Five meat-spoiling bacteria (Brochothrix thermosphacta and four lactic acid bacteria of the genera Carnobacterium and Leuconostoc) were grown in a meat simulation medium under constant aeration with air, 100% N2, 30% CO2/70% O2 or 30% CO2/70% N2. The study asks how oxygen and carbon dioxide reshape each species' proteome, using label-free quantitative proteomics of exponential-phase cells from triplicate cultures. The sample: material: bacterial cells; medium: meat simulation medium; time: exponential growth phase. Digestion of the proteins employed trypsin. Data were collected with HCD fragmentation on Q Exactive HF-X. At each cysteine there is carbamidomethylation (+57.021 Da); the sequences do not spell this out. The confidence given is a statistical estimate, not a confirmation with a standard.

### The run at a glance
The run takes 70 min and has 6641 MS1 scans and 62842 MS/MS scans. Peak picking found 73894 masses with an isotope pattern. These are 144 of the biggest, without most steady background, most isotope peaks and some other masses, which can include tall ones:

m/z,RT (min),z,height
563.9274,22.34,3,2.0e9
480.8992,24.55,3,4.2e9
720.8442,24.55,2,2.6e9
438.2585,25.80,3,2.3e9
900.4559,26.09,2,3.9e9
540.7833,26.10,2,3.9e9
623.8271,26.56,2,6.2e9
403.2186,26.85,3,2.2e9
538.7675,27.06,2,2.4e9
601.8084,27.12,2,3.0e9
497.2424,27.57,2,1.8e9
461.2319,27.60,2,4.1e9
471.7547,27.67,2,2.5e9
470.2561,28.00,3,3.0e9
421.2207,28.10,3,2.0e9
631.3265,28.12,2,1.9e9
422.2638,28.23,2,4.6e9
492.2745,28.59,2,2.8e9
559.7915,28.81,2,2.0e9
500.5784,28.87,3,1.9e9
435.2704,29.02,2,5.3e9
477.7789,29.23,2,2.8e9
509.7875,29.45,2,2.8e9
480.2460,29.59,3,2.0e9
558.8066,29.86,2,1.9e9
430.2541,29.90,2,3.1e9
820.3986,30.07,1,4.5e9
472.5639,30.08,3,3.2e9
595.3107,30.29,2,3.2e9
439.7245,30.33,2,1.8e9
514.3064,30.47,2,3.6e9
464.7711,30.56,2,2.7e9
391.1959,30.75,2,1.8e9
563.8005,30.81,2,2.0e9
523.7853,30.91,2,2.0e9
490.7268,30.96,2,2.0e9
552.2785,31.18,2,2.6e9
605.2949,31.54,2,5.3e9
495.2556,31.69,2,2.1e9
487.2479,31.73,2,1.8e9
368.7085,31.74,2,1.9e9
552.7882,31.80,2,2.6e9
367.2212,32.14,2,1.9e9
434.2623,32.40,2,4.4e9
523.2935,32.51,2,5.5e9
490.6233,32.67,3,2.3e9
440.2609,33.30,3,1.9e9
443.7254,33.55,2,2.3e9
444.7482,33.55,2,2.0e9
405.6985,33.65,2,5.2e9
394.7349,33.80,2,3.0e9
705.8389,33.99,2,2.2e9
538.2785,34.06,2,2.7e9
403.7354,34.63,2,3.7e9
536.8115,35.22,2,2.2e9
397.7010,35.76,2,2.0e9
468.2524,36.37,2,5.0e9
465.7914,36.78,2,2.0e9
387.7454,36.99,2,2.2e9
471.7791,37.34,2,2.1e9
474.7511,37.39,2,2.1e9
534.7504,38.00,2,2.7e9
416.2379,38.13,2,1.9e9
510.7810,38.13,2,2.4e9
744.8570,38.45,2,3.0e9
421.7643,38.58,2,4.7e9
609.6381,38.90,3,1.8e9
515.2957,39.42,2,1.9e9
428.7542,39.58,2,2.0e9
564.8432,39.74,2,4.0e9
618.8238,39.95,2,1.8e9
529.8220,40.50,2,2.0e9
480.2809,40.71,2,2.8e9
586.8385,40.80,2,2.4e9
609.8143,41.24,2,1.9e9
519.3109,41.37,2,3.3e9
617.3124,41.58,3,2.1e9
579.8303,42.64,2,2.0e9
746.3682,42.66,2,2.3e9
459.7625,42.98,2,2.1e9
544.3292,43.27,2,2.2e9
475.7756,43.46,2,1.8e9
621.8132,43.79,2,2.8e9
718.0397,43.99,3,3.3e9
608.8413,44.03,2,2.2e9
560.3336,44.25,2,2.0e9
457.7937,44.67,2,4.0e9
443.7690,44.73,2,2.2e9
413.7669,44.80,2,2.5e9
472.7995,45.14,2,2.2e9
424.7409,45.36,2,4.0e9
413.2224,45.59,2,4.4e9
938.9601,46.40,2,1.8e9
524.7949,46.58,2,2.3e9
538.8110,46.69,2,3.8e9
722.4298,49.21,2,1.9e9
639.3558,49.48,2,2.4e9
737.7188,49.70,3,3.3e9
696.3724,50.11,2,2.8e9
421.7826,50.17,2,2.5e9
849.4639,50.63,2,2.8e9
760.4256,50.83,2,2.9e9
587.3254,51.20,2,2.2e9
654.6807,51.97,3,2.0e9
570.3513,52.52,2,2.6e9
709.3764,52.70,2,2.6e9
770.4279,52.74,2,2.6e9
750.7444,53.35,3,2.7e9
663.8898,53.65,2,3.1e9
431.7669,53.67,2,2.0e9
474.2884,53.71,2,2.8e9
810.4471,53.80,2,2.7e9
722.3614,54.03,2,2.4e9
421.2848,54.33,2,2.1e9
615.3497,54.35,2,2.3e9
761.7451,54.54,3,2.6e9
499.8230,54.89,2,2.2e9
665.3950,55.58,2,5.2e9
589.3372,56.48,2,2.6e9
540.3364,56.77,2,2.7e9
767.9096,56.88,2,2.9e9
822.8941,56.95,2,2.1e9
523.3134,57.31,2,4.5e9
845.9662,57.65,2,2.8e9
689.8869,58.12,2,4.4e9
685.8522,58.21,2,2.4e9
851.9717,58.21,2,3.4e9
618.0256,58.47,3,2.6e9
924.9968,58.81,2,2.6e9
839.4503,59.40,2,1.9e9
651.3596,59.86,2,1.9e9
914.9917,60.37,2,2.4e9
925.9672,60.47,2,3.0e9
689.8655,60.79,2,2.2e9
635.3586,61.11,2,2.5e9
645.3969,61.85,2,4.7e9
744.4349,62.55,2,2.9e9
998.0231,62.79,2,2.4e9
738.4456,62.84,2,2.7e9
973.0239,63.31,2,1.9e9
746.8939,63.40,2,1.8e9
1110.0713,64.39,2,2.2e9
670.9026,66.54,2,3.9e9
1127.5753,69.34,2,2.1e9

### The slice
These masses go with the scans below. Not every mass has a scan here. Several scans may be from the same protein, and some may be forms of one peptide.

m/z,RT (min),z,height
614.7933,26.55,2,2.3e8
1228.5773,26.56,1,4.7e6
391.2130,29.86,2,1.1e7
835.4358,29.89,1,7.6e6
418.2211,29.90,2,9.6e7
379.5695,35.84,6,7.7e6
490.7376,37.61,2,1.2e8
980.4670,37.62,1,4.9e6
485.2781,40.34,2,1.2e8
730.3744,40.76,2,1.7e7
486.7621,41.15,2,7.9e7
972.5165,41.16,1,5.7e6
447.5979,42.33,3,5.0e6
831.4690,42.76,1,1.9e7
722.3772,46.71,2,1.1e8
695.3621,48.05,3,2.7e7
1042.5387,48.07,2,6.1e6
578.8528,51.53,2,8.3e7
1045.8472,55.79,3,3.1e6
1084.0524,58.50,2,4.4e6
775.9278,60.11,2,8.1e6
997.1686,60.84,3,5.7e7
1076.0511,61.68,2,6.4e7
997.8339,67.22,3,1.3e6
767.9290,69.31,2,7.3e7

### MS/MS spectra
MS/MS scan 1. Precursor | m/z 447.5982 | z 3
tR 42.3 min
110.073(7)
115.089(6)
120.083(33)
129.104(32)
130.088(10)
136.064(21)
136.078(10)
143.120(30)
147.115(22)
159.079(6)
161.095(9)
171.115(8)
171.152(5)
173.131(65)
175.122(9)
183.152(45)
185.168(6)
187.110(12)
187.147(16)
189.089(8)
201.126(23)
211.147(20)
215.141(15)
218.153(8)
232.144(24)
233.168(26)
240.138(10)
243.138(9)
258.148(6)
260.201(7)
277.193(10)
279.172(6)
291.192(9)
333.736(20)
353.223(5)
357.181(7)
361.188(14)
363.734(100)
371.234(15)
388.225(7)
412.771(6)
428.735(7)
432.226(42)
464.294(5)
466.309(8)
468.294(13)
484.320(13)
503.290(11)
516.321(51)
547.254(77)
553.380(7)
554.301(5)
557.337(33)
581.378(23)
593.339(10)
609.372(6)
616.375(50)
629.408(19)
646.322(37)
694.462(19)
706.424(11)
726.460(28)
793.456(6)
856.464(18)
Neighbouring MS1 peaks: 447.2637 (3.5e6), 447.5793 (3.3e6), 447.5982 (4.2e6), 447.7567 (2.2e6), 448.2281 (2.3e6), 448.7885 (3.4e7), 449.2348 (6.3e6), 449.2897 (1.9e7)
Fragment matches: y1 at 175.122, y2 at 232.144, y3 at 361.188, y4 at 432.226, y5 at 547.254, y6 at 646.322, y8 at 856.464, y8^2 at 428.735, b2 at 243.138, b3 at 371.234, b4 at 484.320, b5 at 581.378, b5^2 at 291.192, b6 at 694.462, b3-H2O at 353.223, b4-H2O at 466.309, a2 at 215.141, a5 at 553.380
Proposed sequence: IEKLPIVDAEGR as its M+1 isotope
Probability correct: 0.99

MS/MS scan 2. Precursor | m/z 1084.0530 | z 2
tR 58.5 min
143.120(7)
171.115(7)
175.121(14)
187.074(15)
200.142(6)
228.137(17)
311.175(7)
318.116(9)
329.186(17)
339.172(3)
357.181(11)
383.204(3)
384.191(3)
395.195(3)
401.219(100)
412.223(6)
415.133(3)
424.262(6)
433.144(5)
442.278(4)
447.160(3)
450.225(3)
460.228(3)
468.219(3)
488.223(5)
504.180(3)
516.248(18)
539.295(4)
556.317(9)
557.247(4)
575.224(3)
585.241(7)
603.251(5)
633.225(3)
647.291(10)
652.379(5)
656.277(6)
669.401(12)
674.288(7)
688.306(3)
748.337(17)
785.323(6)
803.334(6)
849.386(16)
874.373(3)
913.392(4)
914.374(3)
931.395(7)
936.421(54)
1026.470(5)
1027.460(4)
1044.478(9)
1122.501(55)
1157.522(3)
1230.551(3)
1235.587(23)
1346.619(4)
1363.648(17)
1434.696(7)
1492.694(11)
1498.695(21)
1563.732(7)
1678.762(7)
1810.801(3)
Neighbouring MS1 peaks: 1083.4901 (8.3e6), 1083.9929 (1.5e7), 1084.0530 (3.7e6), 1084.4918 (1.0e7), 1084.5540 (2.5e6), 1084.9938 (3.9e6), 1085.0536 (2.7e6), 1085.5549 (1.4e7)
Fragment matches: y4 at 450.225, y11 at 1157.522, y14 at 1498.695, b2 at 228.137, b3 at 329.186, b5 at 556.317, b6 at 669.401, y14-CH4SO at 1434.696, b3-H2O at 311.175, b4-H2O at 424.262, b5-NH3 at 539.295, b6-NH3 at 652.379, a2 at 200.142
Proposed sequence: NITLNIPLMSASM[Oxidation]DTVTDSK
Probability correct: 0.75
Next best: NITLNIPLM[Oxidation]SASMDTVTDSK 0.15
Too few site-determining ions to place the modification firmly.
Probable second peptide in the scan: GLGEMDAEQLWSTTMDPER [z=2] - b2 at 171.115, y1 at 175.121, b4 at 357.181, y3 at 401.219, b5 at 488.223, y4 at 516.248, b6 at 603.251, y5 at 647.291, b7 at 674.288, y6 at 748.337, b8 at 803.334, y7 at 849.386, b9 at 931.395, y8 at 936.421, b10 at 1044.478, y9 at 1122.501, y10 at 1235.587, y11 at 1363.648, y12 at 1492.694, y13 at 1563.732, y14 at 1678.762

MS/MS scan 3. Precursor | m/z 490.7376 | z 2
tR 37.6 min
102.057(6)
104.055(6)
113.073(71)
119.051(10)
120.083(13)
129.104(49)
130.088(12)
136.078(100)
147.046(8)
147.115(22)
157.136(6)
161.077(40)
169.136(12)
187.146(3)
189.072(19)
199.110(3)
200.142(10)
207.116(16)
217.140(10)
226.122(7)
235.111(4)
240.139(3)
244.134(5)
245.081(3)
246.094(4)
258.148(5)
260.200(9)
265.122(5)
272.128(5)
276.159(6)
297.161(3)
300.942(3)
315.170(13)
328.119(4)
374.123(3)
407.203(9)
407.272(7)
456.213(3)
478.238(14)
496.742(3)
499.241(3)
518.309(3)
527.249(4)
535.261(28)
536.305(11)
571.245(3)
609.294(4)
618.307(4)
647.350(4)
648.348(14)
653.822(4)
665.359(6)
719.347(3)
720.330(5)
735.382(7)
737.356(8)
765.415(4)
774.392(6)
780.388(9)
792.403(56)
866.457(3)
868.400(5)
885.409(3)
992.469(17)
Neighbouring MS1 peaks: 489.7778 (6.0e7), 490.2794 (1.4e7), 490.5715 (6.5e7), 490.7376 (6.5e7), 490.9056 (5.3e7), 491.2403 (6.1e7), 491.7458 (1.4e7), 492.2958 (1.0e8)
Fragment matches: y1 at 147.115, y2 at 276.159, y3 at 407.203, y4 at 478.238, y5 at 535.261, y6 at 648.348, y7 at 735.382, y8 at 792.403, b2 at 189.072, b3 at 246.094, y1-H2O at 129.104, y1-NH3 at 130.088, y2-H2O at 258.148, y8-H2O at 774.392, a2 at 161.077, int(GSLG) at 315.170, imm(E) at 102.057, imm(M) at 104.055
Proposed sequence: GMGSLGAMEK
Probability correct: 0.99

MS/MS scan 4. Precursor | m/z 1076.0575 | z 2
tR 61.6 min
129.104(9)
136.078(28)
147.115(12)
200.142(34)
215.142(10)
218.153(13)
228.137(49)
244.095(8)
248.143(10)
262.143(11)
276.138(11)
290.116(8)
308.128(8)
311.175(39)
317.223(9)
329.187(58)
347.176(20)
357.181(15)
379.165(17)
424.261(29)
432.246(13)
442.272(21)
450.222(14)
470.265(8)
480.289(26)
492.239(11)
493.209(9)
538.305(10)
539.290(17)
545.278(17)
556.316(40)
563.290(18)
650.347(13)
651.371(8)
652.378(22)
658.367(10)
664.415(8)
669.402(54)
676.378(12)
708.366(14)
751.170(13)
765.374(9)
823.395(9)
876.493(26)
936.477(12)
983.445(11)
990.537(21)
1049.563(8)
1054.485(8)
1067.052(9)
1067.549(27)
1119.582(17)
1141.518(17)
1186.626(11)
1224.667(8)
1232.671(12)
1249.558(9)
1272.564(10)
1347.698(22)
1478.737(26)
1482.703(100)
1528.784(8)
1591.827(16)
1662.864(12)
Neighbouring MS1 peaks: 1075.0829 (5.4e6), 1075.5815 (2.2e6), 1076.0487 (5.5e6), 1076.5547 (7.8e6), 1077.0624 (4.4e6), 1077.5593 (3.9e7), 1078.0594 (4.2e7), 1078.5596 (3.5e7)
Fragment matches: y1 at 147.115, y4 at 450.222, y6 at 650.347, y7 at 765.374, y9 at 983.445, y10 at 1054.485, y11 at 1141.518, y12 at 1272.564, y14 at 1482.703, b2 at 228.137, b3 at 329.187, b4 at 442.272, b5 at 556.316, b6 at 669.402, y1-H2O at 129.104, b3-H2O at 311.175, b4-H2O at 424.261, b5-H2O at 538.305, b5-NH3 at 539.290, b6-NH3 at 652.378, a2 at 200.142, prec-H2O^2 at 1067.052, int(IT) at 215.142
Proposed sequence: NITLNIPLMSASMDTVTDSK
Probability correct: 0.98

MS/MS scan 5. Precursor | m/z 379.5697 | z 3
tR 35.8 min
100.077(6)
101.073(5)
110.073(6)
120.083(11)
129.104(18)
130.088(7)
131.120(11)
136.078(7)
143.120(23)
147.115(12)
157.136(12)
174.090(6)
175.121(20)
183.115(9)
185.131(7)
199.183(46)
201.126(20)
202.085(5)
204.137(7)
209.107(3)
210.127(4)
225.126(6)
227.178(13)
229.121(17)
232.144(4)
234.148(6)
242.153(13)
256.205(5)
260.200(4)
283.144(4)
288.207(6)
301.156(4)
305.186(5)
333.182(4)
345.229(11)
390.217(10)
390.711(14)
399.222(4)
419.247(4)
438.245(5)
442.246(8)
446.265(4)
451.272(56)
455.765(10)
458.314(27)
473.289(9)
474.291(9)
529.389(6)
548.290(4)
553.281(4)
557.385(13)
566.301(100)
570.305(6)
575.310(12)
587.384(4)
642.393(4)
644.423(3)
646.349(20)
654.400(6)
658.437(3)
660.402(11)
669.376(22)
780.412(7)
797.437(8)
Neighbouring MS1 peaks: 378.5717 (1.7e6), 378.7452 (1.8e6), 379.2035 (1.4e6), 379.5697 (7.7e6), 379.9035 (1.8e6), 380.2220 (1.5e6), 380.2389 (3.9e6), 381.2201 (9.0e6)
Fragment matches: no assignments
Proposed sequence: none found

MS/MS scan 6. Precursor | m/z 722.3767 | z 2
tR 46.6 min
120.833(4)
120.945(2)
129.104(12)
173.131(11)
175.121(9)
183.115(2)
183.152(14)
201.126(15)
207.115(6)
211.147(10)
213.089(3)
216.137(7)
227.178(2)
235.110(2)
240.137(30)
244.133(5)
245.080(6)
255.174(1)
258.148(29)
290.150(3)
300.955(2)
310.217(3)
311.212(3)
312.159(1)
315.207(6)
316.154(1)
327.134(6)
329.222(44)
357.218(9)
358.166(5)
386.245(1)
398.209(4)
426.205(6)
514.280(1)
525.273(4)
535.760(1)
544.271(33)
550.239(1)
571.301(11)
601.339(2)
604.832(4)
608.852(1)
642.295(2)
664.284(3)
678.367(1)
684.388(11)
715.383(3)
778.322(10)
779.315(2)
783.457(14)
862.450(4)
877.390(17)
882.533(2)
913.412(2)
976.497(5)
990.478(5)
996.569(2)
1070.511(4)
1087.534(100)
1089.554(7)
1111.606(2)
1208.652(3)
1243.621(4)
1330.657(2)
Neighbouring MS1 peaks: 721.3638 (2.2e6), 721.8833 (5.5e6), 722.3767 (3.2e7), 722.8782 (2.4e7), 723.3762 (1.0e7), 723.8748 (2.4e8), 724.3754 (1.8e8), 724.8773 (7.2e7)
Fragment matches: y1 at 175.121, y2 at 290.150, y4 at 550.239, y5 at 664.284, y6 at 778.322, y7 at 877.390, y8 at 990.478, y9 at 1087.534, y9^2 at 544.271, y11 at 1243.621, y12 at 1330.657, b2 at 201.126, b3 at 258.148, b4 at 357.218, y9-NH3 at 1070.511, y9-NH3^2 at 535.760, b2-H2O at 183.115, b3-H2O at 240.137, a2 at 173.131, a4 at 329.222, int(PI-CO) at 183.152, int(PI) at 211.147, int(SGV) at 244.133, int(ED) at 245.080, int(VPI) at 310.217
Proposed sequence: ISGVPIVNNMEDR
Probability correct: 0.99

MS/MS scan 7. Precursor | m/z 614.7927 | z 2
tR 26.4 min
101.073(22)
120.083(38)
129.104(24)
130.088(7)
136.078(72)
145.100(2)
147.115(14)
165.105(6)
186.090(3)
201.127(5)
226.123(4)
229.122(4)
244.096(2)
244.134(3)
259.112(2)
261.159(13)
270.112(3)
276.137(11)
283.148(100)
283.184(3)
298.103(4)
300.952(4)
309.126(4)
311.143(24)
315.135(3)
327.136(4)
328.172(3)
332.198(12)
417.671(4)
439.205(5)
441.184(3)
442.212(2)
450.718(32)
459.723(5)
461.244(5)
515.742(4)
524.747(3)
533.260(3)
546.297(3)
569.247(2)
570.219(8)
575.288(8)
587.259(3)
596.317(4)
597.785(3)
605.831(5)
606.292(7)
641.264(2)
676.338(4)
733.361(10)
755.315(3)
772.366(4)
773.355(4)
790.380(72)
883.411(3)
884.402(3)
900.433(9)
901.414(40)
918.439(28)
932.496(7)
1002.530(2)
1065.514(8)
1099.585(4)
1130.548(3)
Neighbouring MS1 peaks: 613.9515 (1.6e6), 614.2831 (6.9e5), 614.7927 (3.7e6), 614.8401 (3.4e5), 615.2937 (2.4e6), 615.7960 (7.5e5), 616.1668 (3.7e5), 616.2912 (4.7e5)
Fragment matches: y1 at 147.115, y2 at 261.159, y3 at 332.198, y4 at 461.244, y5 at 575.288, y6 at 676.338, y7 at 733.361, y8 at 790.380, y9 at 918.439, y9^2 at 459.723, y10 at 1065.514, y10^2 at 533.260, b2 at 311.143, b3 at 439.205, y1-H2O at 129.104, y1-NH3 at 130.088, y2-NH3 at 244.134, y8-H2O at 772.366, y8-NH3 at 773.355, y9-H2O at 900.433, y9-NH3 at 901.414, y9-H2O^2 at 450.718, y10-NH3^2 at 524.747, a2 at 283.148, int(QG) at 186.090, int(NE) at 244.096, int(FQ) at 276.137, int(NEA) at 315.135, imm(Q) at 101.073, imm(F) at 120.083, imm(Y) at 136.078
Proposed sequence: YFQGGTNEANK
Probability correct: 0.99

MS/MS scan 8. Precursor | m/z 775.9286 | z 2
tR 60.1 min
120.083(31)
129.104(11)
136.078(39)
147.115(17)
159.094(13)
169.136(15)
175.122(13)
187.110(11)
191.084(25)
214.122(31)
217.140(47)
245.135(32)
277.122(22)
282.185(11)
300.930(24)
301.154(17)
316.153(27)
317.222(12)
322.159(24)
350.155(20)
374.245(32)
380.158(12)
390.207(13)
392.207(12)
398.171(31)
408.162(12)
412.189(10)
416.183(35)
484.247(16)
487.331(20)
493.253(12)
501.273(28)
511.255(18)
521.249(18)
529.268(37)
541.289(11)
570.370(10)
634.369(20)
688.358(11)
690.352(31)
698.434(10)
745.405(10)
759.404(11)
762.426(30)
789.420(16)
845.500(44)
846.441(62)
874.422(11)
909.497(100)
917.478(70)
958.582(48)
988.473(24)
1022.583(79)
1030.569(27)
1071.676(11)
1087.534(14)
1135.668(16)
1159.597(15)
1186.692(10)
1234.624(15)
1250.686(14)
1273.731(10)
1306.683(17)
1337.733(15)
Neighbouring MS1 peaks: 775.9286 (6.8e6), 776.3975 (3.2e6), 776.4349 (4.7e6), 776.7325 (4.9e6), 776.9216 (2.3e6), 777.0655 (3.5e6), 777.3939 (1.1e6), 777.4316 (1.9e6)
Fragment matches: y1 at 147.115, y3 at 317.222, y4 at 374.245, y5 at 487.331, y6 at 634.369, y7 at 762.426, y8 at 909.497, y9 at 1022.583, y10 at 1135.668, y11 at 1250.686, y12 at 1337.733, b3 at 214.122, b4 at 301.154, b5 at 416.183, b6 at 529.268, b8 at 789.420, b9 at 917.478, b12 at 1234.624, y1-H2O at 129.104, y6-CH4SO at 570.370, y7-NH3 at 745.405, y8-CH4SO at 845.500, y9-CH4SO at 958.582, y10-CH4SO at 1071.676, y11-CH4SO at 1186.692, y12-CH4SO at 1273.731, b5-H2O at 398.171, b6-H2O at 511.255, b11-H2O at 1159.597, a6 at 501.273, int(VS) at 187.110, int(SDI) at 316.153, imm(F) at 120.083
Proposed sequence: GGVSDIIFQM[Oxidation]IGGLK
Probability correct: 0.99
Probable second peptide in the scan: IMFEIAGVSEEVAR [z=2] - y1 at 175.122, b2 at 245.135, b3 at 392.207, b4 at 521.249, y6 at 690.352, y8 at 846.441, y10 at 1030.569, y12 at 1306.683

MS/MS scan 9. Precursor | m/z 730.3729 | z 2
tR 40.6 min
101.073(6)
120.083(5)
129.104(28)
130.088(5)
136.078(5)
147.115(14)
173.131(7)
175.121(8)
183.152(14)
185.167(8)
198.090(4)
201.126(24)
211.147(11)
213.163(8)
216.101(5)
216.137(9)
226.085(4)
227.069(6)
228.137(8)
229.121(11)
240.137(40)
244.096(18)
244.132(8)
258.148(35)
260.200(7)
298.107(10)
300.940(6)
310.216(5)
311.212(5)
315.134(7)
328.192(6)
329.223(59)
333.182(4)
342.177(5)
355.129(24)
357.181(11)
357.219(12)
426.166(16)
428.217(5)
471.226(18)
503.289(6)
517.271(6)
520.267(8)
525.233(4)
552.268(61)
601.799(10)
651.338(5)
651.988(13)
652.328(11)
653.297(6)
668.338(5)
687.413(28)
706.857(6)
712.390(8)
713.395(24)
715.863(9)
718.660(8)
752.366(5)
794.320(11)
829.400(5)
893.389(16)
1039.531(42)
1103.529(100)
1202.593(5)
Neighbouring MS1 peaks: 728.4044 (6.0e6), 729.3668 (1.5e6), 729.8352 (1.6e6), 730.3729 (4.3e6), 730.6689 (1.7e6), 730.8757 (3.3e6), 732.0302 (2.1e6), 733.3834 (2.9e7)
Compared with scan 6, this peptide measures about 15.99 Da heavier. The peaks in common include scan 6's b2, b3, b4 and y1. Moved by the same mass, divided by the ion's charge: that scan's y6 to 794.320, y7 to 893.389, y9 to 1103.529, y9^2 to 552.268.
Fragment matches: y1 at 175.121, y6 at 794.320, y7 at 893.389, y9 at 1103.529, y9^2 at 552.268, y10 at 1202.593, y10^2 at 601.799, b2 at 201.126, b3 at 258.148, b4 at 357.219, y9-CH4SO at 1039.531, y9-CH4SO^2 at 520.267, b3-H2O at 240.137, a2 at 173.131, a4 at 329.223, int(SGV) at 244.132, int(VPI) at 310.216
Proposed sequence: ISGVPIVNNM[Oxidation]EDR
Probability correct: 0.99

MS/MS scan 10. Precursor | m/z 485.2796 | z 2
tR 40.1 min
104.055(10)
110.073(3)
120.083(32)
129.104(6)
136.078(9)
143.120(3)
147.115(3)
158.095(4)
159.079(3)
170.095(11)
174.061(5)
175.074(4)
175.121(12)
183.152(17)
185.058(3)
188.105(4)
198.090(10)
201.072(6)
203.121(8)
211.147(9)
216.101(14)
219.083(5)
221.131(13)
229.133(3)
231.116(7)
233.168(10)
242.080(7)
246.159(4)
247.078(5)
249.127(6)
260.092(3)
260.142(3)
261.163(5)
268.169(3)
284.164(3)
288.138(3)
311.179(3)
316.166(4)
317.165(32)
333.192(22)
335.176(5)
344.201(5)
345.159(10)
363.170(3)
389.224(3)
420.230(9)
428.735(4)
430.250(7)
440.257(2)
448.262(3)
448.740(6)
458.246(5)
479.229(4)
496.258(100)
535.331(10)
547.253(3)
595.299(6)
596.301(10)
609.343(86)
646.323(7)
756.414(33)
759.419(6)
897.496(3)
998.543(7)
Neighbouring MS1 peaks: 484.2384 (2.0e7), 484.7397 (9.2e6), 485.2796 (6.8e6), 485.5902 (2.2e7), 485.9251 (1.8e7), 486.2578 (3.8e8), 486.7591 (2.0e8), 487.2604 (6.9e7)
Fragment matches: y1 at 175.121, y5 at 547.253, y6 at 646.323, y8^2 at 428.735, b2 at 211.147, y1-NH3 at 158.095, a2 at 183.152
Proposed sequence: LPIVDAEGR
Probability correct: 0.90
Probable second peptide in the scan: GGTFLYSAR [z=2] - b3 at 216.101, y2 at 246.159, y3 at 333.192, b4 at 363.170, y4 at 496.258, y5 at 609.343, y6 at 756.414

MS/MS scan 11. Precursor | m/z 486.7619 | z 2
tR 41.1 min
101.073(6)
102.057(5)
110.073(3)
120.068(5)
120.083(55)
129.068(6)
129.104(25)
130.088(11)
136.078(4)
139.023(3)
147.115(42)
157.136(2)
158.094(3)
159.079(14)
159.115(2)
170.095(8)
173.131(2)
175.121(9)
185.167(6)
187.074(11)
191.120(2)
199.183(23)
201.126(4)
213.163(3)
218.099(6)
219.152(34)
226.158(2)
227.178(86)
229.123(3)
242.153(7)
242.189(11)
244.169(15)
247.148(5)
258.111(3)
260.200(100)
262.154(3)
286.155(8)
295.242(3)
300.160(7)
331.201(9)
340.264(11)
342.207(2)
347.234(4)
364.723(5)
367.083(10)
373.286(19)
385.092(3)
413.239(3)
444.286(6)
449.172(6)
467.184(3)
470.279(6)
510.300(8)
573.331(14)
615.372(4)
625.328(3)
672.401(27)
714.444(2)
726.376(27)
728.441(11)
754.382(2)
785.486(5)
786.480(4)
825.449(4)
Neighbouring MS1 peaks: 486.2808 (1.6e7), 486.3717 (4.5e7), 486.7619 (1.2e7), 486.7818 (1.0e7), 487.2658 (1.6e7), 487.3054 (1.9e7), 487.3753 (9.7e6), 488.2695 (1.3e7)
Fragment matches: y1 at 147.115, y2 at 260.200, y3 at 347.234, y4 at 510.300, y5 at 625.328, y6 at 726.376, y7 at 825.449, b2 at 247.148, y1-H2O at 129.104, y1-NH3 at 130.088, y2-H2O at 242.189, a2 at 219.152, int(TDYS) at 467.184, imm(F) at 120.083, imm(Y) at 136.078
Proposed sequence: FVTDYSIK
Probability correct: 0.99
Probable second peptide in the scan: DAIVEISPK [z=2] - b2 at 187.074, y2 at 244.169, b3 at 300.160, y3 at 331.201, y4 at 444.286, y5 at 573.331, y6 at 672.401, y7 at 785.486

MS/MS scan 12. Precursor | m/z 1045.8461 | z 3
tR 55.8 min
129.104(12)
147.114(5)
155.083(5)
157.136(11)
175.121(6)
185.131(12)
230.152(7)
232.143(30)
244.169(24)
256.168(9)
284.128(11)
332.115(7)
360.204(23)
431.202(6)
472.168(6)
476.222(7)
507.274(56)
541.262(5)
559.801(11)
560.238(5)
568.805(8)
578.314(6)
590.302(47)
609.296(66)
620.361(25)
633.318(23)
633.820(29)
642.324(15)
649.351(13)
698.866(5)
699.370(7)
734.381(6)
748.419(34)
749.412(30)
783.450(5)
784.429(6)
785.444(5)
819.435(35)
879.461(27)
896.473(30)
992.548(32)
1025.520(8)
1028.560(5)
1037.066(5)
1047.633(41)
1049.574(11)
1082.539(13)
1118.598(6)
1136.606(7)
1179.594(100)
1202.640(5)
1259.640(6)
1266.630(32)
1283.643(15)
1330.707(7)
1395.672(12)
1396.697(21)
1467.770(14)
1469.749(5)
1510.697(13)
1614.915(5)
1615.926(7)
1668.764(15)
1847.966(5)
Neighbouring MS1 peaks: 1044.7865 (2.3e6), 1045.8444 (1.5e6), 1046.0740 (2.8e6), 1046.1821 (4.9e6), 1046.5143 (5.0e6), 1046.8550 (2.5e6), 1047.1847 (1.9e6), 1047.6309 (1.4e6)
Fragment matches: y1 at 175.121, y2 at 232.143, y3 at 360.204, y4 at 507.274, y5 at 620.361, y6 at 749.412, y7 at 896.473, y8 at 1025.520, y9 at 1082.539, y10 at 1179.594, y10^2 at 590.302, y11 at 1266.630, y11^2 at 633.820, y12 at 1395.672, y13 at 1510.697, y15 at 1668.764, b2 at 185.131, b3 at 256.168, b7 at 578.314, b8 at 649.351, b9 at 748.419, b10 at 879.461, b11 at 992.548, b12 at 1049.574, b13 at 1136.606, b13^2 at 568.805, b14 at 1283.643, b14^2 at 642.324, b15^2 at 698.866, b16 at 1467.770, b16^2 at 734.381, b13-H2O at 1118.598, b13-H2O^2 at 559.801, b14-H2O^2 at 633.318, a2 at 157.136, int(PG) at 155.083, int(PGE) at 284.128, int(DES) at 332.115, int(PGEFE) at 560.238, b15^2 M+1 at 699.370
Proposed sequence: AIAAGGHAVMLGSM[Oxidation]LAGTDESPGEFEIFQGR
Probability correct: 0.99

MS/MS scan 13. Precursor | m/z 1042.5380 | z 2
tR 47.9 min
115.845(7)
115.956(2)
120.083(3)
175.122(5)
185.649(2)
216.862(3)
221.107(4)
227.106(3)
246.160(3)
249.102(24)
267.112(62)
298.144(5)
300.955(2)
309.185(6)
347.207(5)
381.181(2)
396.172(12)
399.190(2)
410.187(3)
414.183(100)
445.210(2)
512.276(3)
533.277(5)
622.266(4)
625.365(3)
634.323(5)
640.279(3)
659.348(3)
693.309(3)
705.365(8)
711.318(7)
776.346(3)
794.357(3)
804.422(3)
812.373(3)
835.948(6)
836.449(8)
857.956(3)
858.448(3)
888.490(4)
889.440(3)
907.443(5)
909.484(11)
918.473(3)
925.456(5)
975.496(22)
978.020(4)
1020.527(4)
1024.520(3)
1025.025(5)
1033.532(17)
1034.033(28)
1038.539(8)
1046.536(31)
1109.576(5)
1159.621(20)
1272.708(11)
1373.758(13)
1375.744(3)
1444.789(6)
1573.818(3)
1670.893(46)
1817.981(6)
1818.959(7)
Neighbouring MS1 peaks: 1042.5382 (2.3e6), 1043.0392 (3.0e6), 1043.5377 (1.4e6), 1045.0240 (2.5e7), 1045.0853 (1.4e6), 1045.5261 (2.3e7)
Fragment matches: y1 at 175.122, y3 at 347.207, y5 at 533.277, y6 at 634.323, y7 at 705.365, y8 at 804.422, y9 at 918.473, y10 at 975.496, y11 at 1046.536, y12 at 1159.621, y13 at 1272.708, y14 at 1373.758, y15 at 1444.789, y17 at 1670.893, y17^2 at 835.948, y18 at 1817.981, y18^2 at 909.484, y19^2 at 978.020, b2 at 267.112, b3 at 414.183, b5 at 640.279, b6 at 711.318, b7 at 812.373, b8 at 925.456, b9 at 1038.539, b10 at 1109.576, b2-H2O at 249.102, b3-H2O at 396.172, b5-H2O at 622.266, b6-H2O at 693.309, b7-H2O at 794.357, b8-H2O at 907.443, b9-H2O at 1020.527, prec-H2O^2 at 1033.532, prec-NH3^2 at 1034.033, int(PE) at 227.106, int(PEA) at 298.144, int(PEAT) at 399.190, int(PEATL) at 512.276, int(PEATLI) at 625.365, imm(F) at 120.083, y17^2 M+1 at 836.449
Proposed sequence: EHFPEATLIAGNVATGEATR
Probability correct: 0.99

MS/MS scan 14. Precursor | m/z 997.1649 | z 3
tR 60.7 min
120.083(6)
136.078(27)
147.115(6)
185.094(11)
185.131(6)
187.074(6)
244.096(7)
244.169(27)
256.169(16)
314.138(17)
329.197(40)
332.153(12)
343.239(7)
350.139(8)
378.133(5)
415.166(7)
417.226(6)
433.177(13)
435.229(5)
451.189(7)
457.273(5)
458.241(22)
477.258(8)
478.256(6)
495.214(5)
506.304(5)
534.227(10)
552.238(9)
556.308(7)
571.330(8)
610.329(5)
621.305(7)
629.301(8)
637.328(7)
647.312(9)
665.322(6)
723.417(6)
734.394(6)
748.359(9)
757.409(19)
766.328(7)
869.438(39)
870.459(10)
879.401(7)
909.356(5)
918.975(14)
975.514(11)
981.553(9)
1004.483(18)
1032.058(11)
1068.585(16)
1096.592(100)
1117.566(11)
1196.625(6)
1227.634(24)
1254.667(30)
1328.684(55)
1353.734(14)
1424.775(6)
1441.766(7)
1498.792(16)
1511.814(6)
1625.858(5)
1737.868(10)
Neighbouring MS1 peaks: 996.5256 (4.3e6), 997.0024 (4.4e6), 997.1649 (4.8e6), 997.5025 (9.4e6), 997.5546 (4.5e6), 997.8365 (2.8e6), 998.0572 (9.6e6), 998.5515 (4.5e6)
Fragment matches: y1 at 147.115, y9 at 1004.483, y10 at 1117.566, y16 at 1737.868, y16^2 at 869.438, y17^2 at 918.975, y18^2 at 975.514, y19^2 at 1032.058, y22^2 at 1196.625, b2 at 187.074, b3 at 350.139, b4 at 451.189, b4-H2O at 433.177, int(FDD) at 378.133, int(PAESHV) at 621.305, imm(F) at 120.083, imm(Y) at 136.078
Proposed sequence: EGYTFDDVLLVPAESHVLPNDVDMSVK
Probability correct: 0.90
Probable second peptide in the scan: LAALNSAVWSGGTFIYVPK [z=2] - b2 at 185.131, y2 at 244.169, b3 at 256.169, y3 at 343.239, y4 at 506.304, y9 at 981.553, y10 at 1068.585, y11 at 1254.667, y12 at 1353.734, y13 at 1424.775, y14 at 1511.814, y15 at 1625.858

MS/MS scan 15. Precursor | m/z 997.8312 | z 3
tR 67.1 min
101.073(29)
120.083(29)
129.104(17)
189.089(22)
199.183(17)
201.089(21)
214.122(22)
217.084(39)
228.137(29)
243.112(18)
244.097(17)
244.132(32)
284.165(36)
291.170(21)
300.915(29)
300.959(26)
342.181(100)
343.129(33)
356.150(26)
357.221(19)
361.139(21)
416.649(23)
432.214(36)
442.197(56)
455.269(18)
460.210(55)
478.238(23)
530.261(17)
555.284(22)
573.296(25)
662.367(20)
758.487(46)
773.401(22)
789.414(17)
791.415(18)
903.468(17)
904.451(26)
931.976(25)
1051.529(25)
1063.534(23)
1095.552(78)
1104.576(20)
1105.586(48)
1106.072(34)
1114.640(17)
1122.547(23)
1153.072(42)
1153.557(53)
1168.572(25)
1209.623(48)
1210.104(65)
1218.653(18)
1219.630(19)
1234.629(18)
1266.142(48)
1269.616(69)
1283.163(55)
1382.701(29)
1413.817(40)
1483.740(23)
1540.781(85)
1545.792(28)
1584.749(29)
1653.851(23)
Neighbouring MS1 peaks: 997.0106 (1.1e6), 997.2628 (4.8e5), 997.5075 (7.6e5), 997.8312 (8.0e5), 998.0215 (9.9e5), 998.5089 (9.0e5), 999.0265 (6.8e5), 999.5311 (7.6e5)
Fragment matches: y14 at 1584.749, y19^2 at 1095.552, y22^2 at 1266.142, b2 at 217.084, b4 at 361.139, b5 at 460.210, b6 at 573.296, b4-H2O at 343.129, b5-H2O at 442.197, b6-H2O at 555.284, a2 at 189.089, a5 at 432.214, int(SGV) at 244.132, imm(F) at 120.083
Proposed sequence: SESGVIIDPFFLTPDHLVSDAEELM[Oxidation]GR as its M+1 isotope
Probability correct: 0.60
Next best: another sequence or form 0.40

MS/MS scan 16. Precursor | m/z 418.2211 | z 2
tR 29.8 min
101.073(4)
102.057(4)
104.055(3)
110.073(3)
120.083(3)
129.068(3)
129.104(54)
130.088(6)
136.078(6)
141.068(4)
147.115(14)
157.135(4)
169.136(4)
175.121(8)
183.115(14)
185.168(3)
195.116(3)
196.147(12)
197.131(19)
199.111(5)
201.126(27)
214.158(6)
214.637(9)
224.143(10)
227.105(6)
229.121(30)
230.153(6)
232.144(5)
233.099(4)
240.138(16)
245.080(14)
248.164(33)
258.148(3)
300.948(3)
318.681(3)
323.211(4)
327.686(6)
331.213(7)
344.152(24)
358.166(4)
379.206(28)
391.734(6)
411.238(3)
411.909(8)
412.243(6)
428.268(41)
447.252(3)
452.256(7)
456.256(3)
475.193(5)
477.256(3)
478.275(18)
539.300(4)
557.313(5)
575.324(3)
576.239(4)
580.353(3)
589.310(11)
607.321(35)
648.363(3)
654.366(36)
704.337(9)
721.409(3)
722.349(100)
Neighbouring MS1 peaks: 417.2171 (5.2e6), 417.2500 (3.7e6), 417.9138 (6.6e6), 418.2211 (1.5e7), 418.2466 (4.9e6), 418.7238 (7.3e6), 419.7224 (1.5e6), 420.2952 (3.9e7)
Fragment matches: y1 at 147.115, y2 at 248.164, y3 at 379.206, y4 at 478.275, y5 at 607.321, y6 at 722.349, b2 at 229.121, b3 at 358.166, y1-H2O at 129.104, y1-NH3 at 130.088, y2-H2O at 230.153, y5-H2O at 589.310, y6-H2O at 704.337, a2 at 201.126, int(MT) at 233.099, int(DE) at 245.080, int(DEV) at 344.152, int(DEVM) at 475.193, imm(E) at 102.057, imm(M) at 104.055
Proposed sequence: IDEVMTK
Probability correct: 0.99
Probable second peptide in the scan: QLVEKPEPVGR [z=3] - y1 at 175.121, y2 at 232.144, y3 at 331.213, y4 at 428.268, y5 at 557.313, y6 at 654.366

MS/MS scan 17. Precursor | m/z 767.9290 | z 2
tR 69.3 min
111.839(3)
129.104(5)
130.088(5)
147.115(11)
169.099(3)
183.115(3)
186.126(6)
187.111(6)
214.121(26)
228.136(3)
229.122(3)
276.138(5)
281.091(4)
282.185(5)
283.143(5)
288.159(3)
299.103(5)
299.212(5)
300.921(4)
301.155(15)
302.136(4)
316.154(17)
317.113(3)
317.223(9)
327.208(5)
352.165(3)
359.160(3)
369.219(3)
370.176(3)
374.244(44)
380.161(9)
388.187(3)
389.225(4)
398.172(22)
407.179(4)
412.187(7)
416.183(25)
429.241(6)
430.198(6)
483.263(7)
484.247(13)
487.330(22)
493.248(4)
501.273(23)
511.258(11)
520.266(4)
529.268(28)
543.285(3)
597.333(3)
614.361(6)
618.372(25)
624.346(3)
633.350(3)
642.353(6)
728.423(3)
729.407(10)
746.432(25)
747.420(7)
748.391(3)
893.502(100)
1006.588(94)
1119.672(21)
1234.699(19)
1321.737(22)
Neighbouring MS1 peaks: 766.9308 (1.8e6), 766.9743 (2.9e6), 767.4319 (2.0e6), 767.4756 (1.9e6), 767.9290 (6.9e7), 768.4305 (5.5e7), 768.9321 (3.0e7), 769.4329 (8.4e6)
Against scan 8, the neutral mass is about 16.00 Da lighter. Shared peaks include that scan's b3, b4, b5, b6, y1, y3, y4 and y5. Moved by the same mass: that scan's y6 to 618.372, y7 to 746.432, y8 to 893.502, y9 to 1006.588, y10 to 1119.672.
Fragment matches: y1 at 147.115, y3 at 317.223, y4 at 374.244, y5 at 487.330, y6 at 618.372, y7 at 746.432, y8 at 893.502, y9 at 1006.588, y10 at 1119.672, y11 at 1234.699, y12 at 1321.737, b3 at 214.121, b4 at 301.155, b5 at 416.183, b6 at 529.268, b7 at 642.353, y1-H2O at 129.104, y1-NH3 at 130.088, y3-H2O at 299.212, y7-NH3 at 729.407, b4-H2O at 283.143, b5-H2O at 398.172, b6-H2O at 511.258, b7-H2O at 624.346, a3 at 186.126, a5 at 388.187, a6 at 501.273, a7 at 614.361, int(VS-H2O) at 169.099, int(VS) at 187.111, int(IGG) at 228.136, int(DI) at 229.122, int(FQ) at 276.138, int(VSD) at 302.136, int(SDI) at 316.154, int(GVSD) at 359.160, int(IFQ) at 389.225, int(FQM) at 407.179, int(SDII) at 429.241, int(IFQM) at 520.266
Proposed sequence: GGVSDIIFQMIGGLK
Probability correct: 0.99

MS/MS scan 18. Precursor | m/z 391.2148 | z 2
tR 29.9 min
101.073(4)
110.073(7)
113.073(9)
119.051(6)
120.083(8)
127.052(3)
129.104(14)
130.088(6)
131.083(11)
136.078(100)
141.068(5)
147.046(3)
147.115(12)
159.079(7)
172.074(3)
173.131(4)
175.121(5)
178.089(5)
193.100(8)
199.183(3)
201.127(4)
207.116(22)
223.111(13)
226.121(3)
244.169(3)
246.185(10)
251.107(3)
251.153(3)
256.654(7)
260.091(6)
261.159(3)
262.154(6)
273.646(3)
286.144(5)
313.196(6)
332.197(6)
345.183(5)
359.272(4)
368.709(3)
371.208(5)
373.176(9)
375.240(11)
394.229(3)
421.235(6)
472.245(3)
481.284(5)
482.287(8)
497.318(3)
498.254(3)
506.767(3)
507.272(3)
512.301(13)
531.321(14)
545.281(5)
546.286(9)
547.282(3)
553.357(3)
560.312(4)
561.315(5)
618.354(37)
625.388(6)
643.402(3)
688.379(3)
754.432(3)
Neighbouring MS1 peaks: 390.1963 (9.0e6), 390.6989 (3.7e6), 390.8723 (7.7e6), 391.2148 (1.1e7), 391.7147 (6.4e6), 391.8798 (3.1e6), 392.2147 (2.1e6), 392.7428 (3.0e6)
Fragment matches: y1 at 147.115, y2 at 246.185, y3 at 359.272, y5 at 531.321, y6 at 618.354, b2 at 251.107, y1-H2O at 129.104, y1-NH3 at 130.088, a2 at 223.111, int(SGD) at 260.091, int(GDI) at 286.144, int(SGDI) at 373.176, imm(Y) at 136.078
Proposed sequence: YSGDIVK
Probability correct: 0.99
Probable second peptide in the scan: GTGNSELHLSR [z=3] - b2 at 159.079, y1 at 175.121, y2 at 262.154, y3 at 375.240, y4 at 512.301, y5 at 625.388, y6 at 754.432

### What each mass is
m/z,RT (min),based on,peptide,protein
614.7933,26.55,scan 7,YFQGGTNEANK,guaB
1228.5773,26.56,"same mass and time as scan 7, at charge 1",YFQGGTNEANK,guaB
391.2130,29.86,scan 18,YSGDIVK,guaB
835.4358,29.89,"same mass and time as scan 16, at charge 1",IDEVMTK,guaB
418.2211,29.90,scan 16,IDEVMTK,guaB
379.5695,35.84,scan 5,unassigned,-
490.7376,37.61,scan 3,GMGSLGAMEK,guaB
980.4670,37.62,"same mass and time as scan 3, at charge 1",GMGSLGAMEK,guaB
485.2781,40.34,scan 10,LPIVDAEGR,guaB
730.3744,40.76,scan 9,ISGVPIVNNM[Oxidation]EDR,guaB
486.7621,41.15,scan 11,FVTDYSIK,guaB
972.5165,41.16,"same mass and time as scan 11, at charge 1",FVTDYSIK,guaB
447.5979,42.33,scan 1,IEKLPIVDAEGR as its M+1 isotope,guaB
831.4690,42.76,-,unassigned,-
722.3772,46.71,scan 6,ISGVPIVNNMEDR,guaB
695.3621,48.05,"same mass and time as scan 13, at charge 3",EHFPEATLIAGNVATGEATR,guaB
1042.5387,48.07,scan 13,EHFPEATLIAGNVATGEATR,guaB
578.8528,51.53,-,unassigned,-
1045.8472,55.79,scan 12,AIAAGGHAVMLGSM[Oxidation]LAGTDESPGEFEIFQGR,guaB
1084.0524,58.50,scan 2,NITLNIPLMSASM[Oxidation]DTVTDSK (site uncertain),guaB
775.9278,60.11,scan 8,GGVSDIIFQM[Oxidation]IGGLK,guaB
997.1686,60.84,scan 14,EGYTFDDVLLVPAESHVLPNDVDMSVK,guaB
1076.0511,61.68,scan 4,NITLNIPLMSASMDTVTDSK,guaB
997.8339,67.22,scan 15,SESGVIIDPFFLTPDHLVSDAEELM[Oxidation]GR as its M+1 isotope (uncertain),"guaB, if the peptide is right"
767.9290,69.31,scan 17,GGVSDIIFQMIGGLK,guaB

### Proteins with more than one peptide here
- Scans 1, 2, 3, 4, 6, 7, 8, 9, 10, 11, 12, 13, 14, 16, 17 and 18: 13 peptides of Inosine-5'-monophosphate dehydrogenase (guaB, A0AAW9K2J8). These scans cover residues 11-37, 41-60, 122-134, 147-161, 185-196, 271-290, 348-385, 392-401, 407-417 and 431-445 of its 493 residues. Scan 15 may belong here too.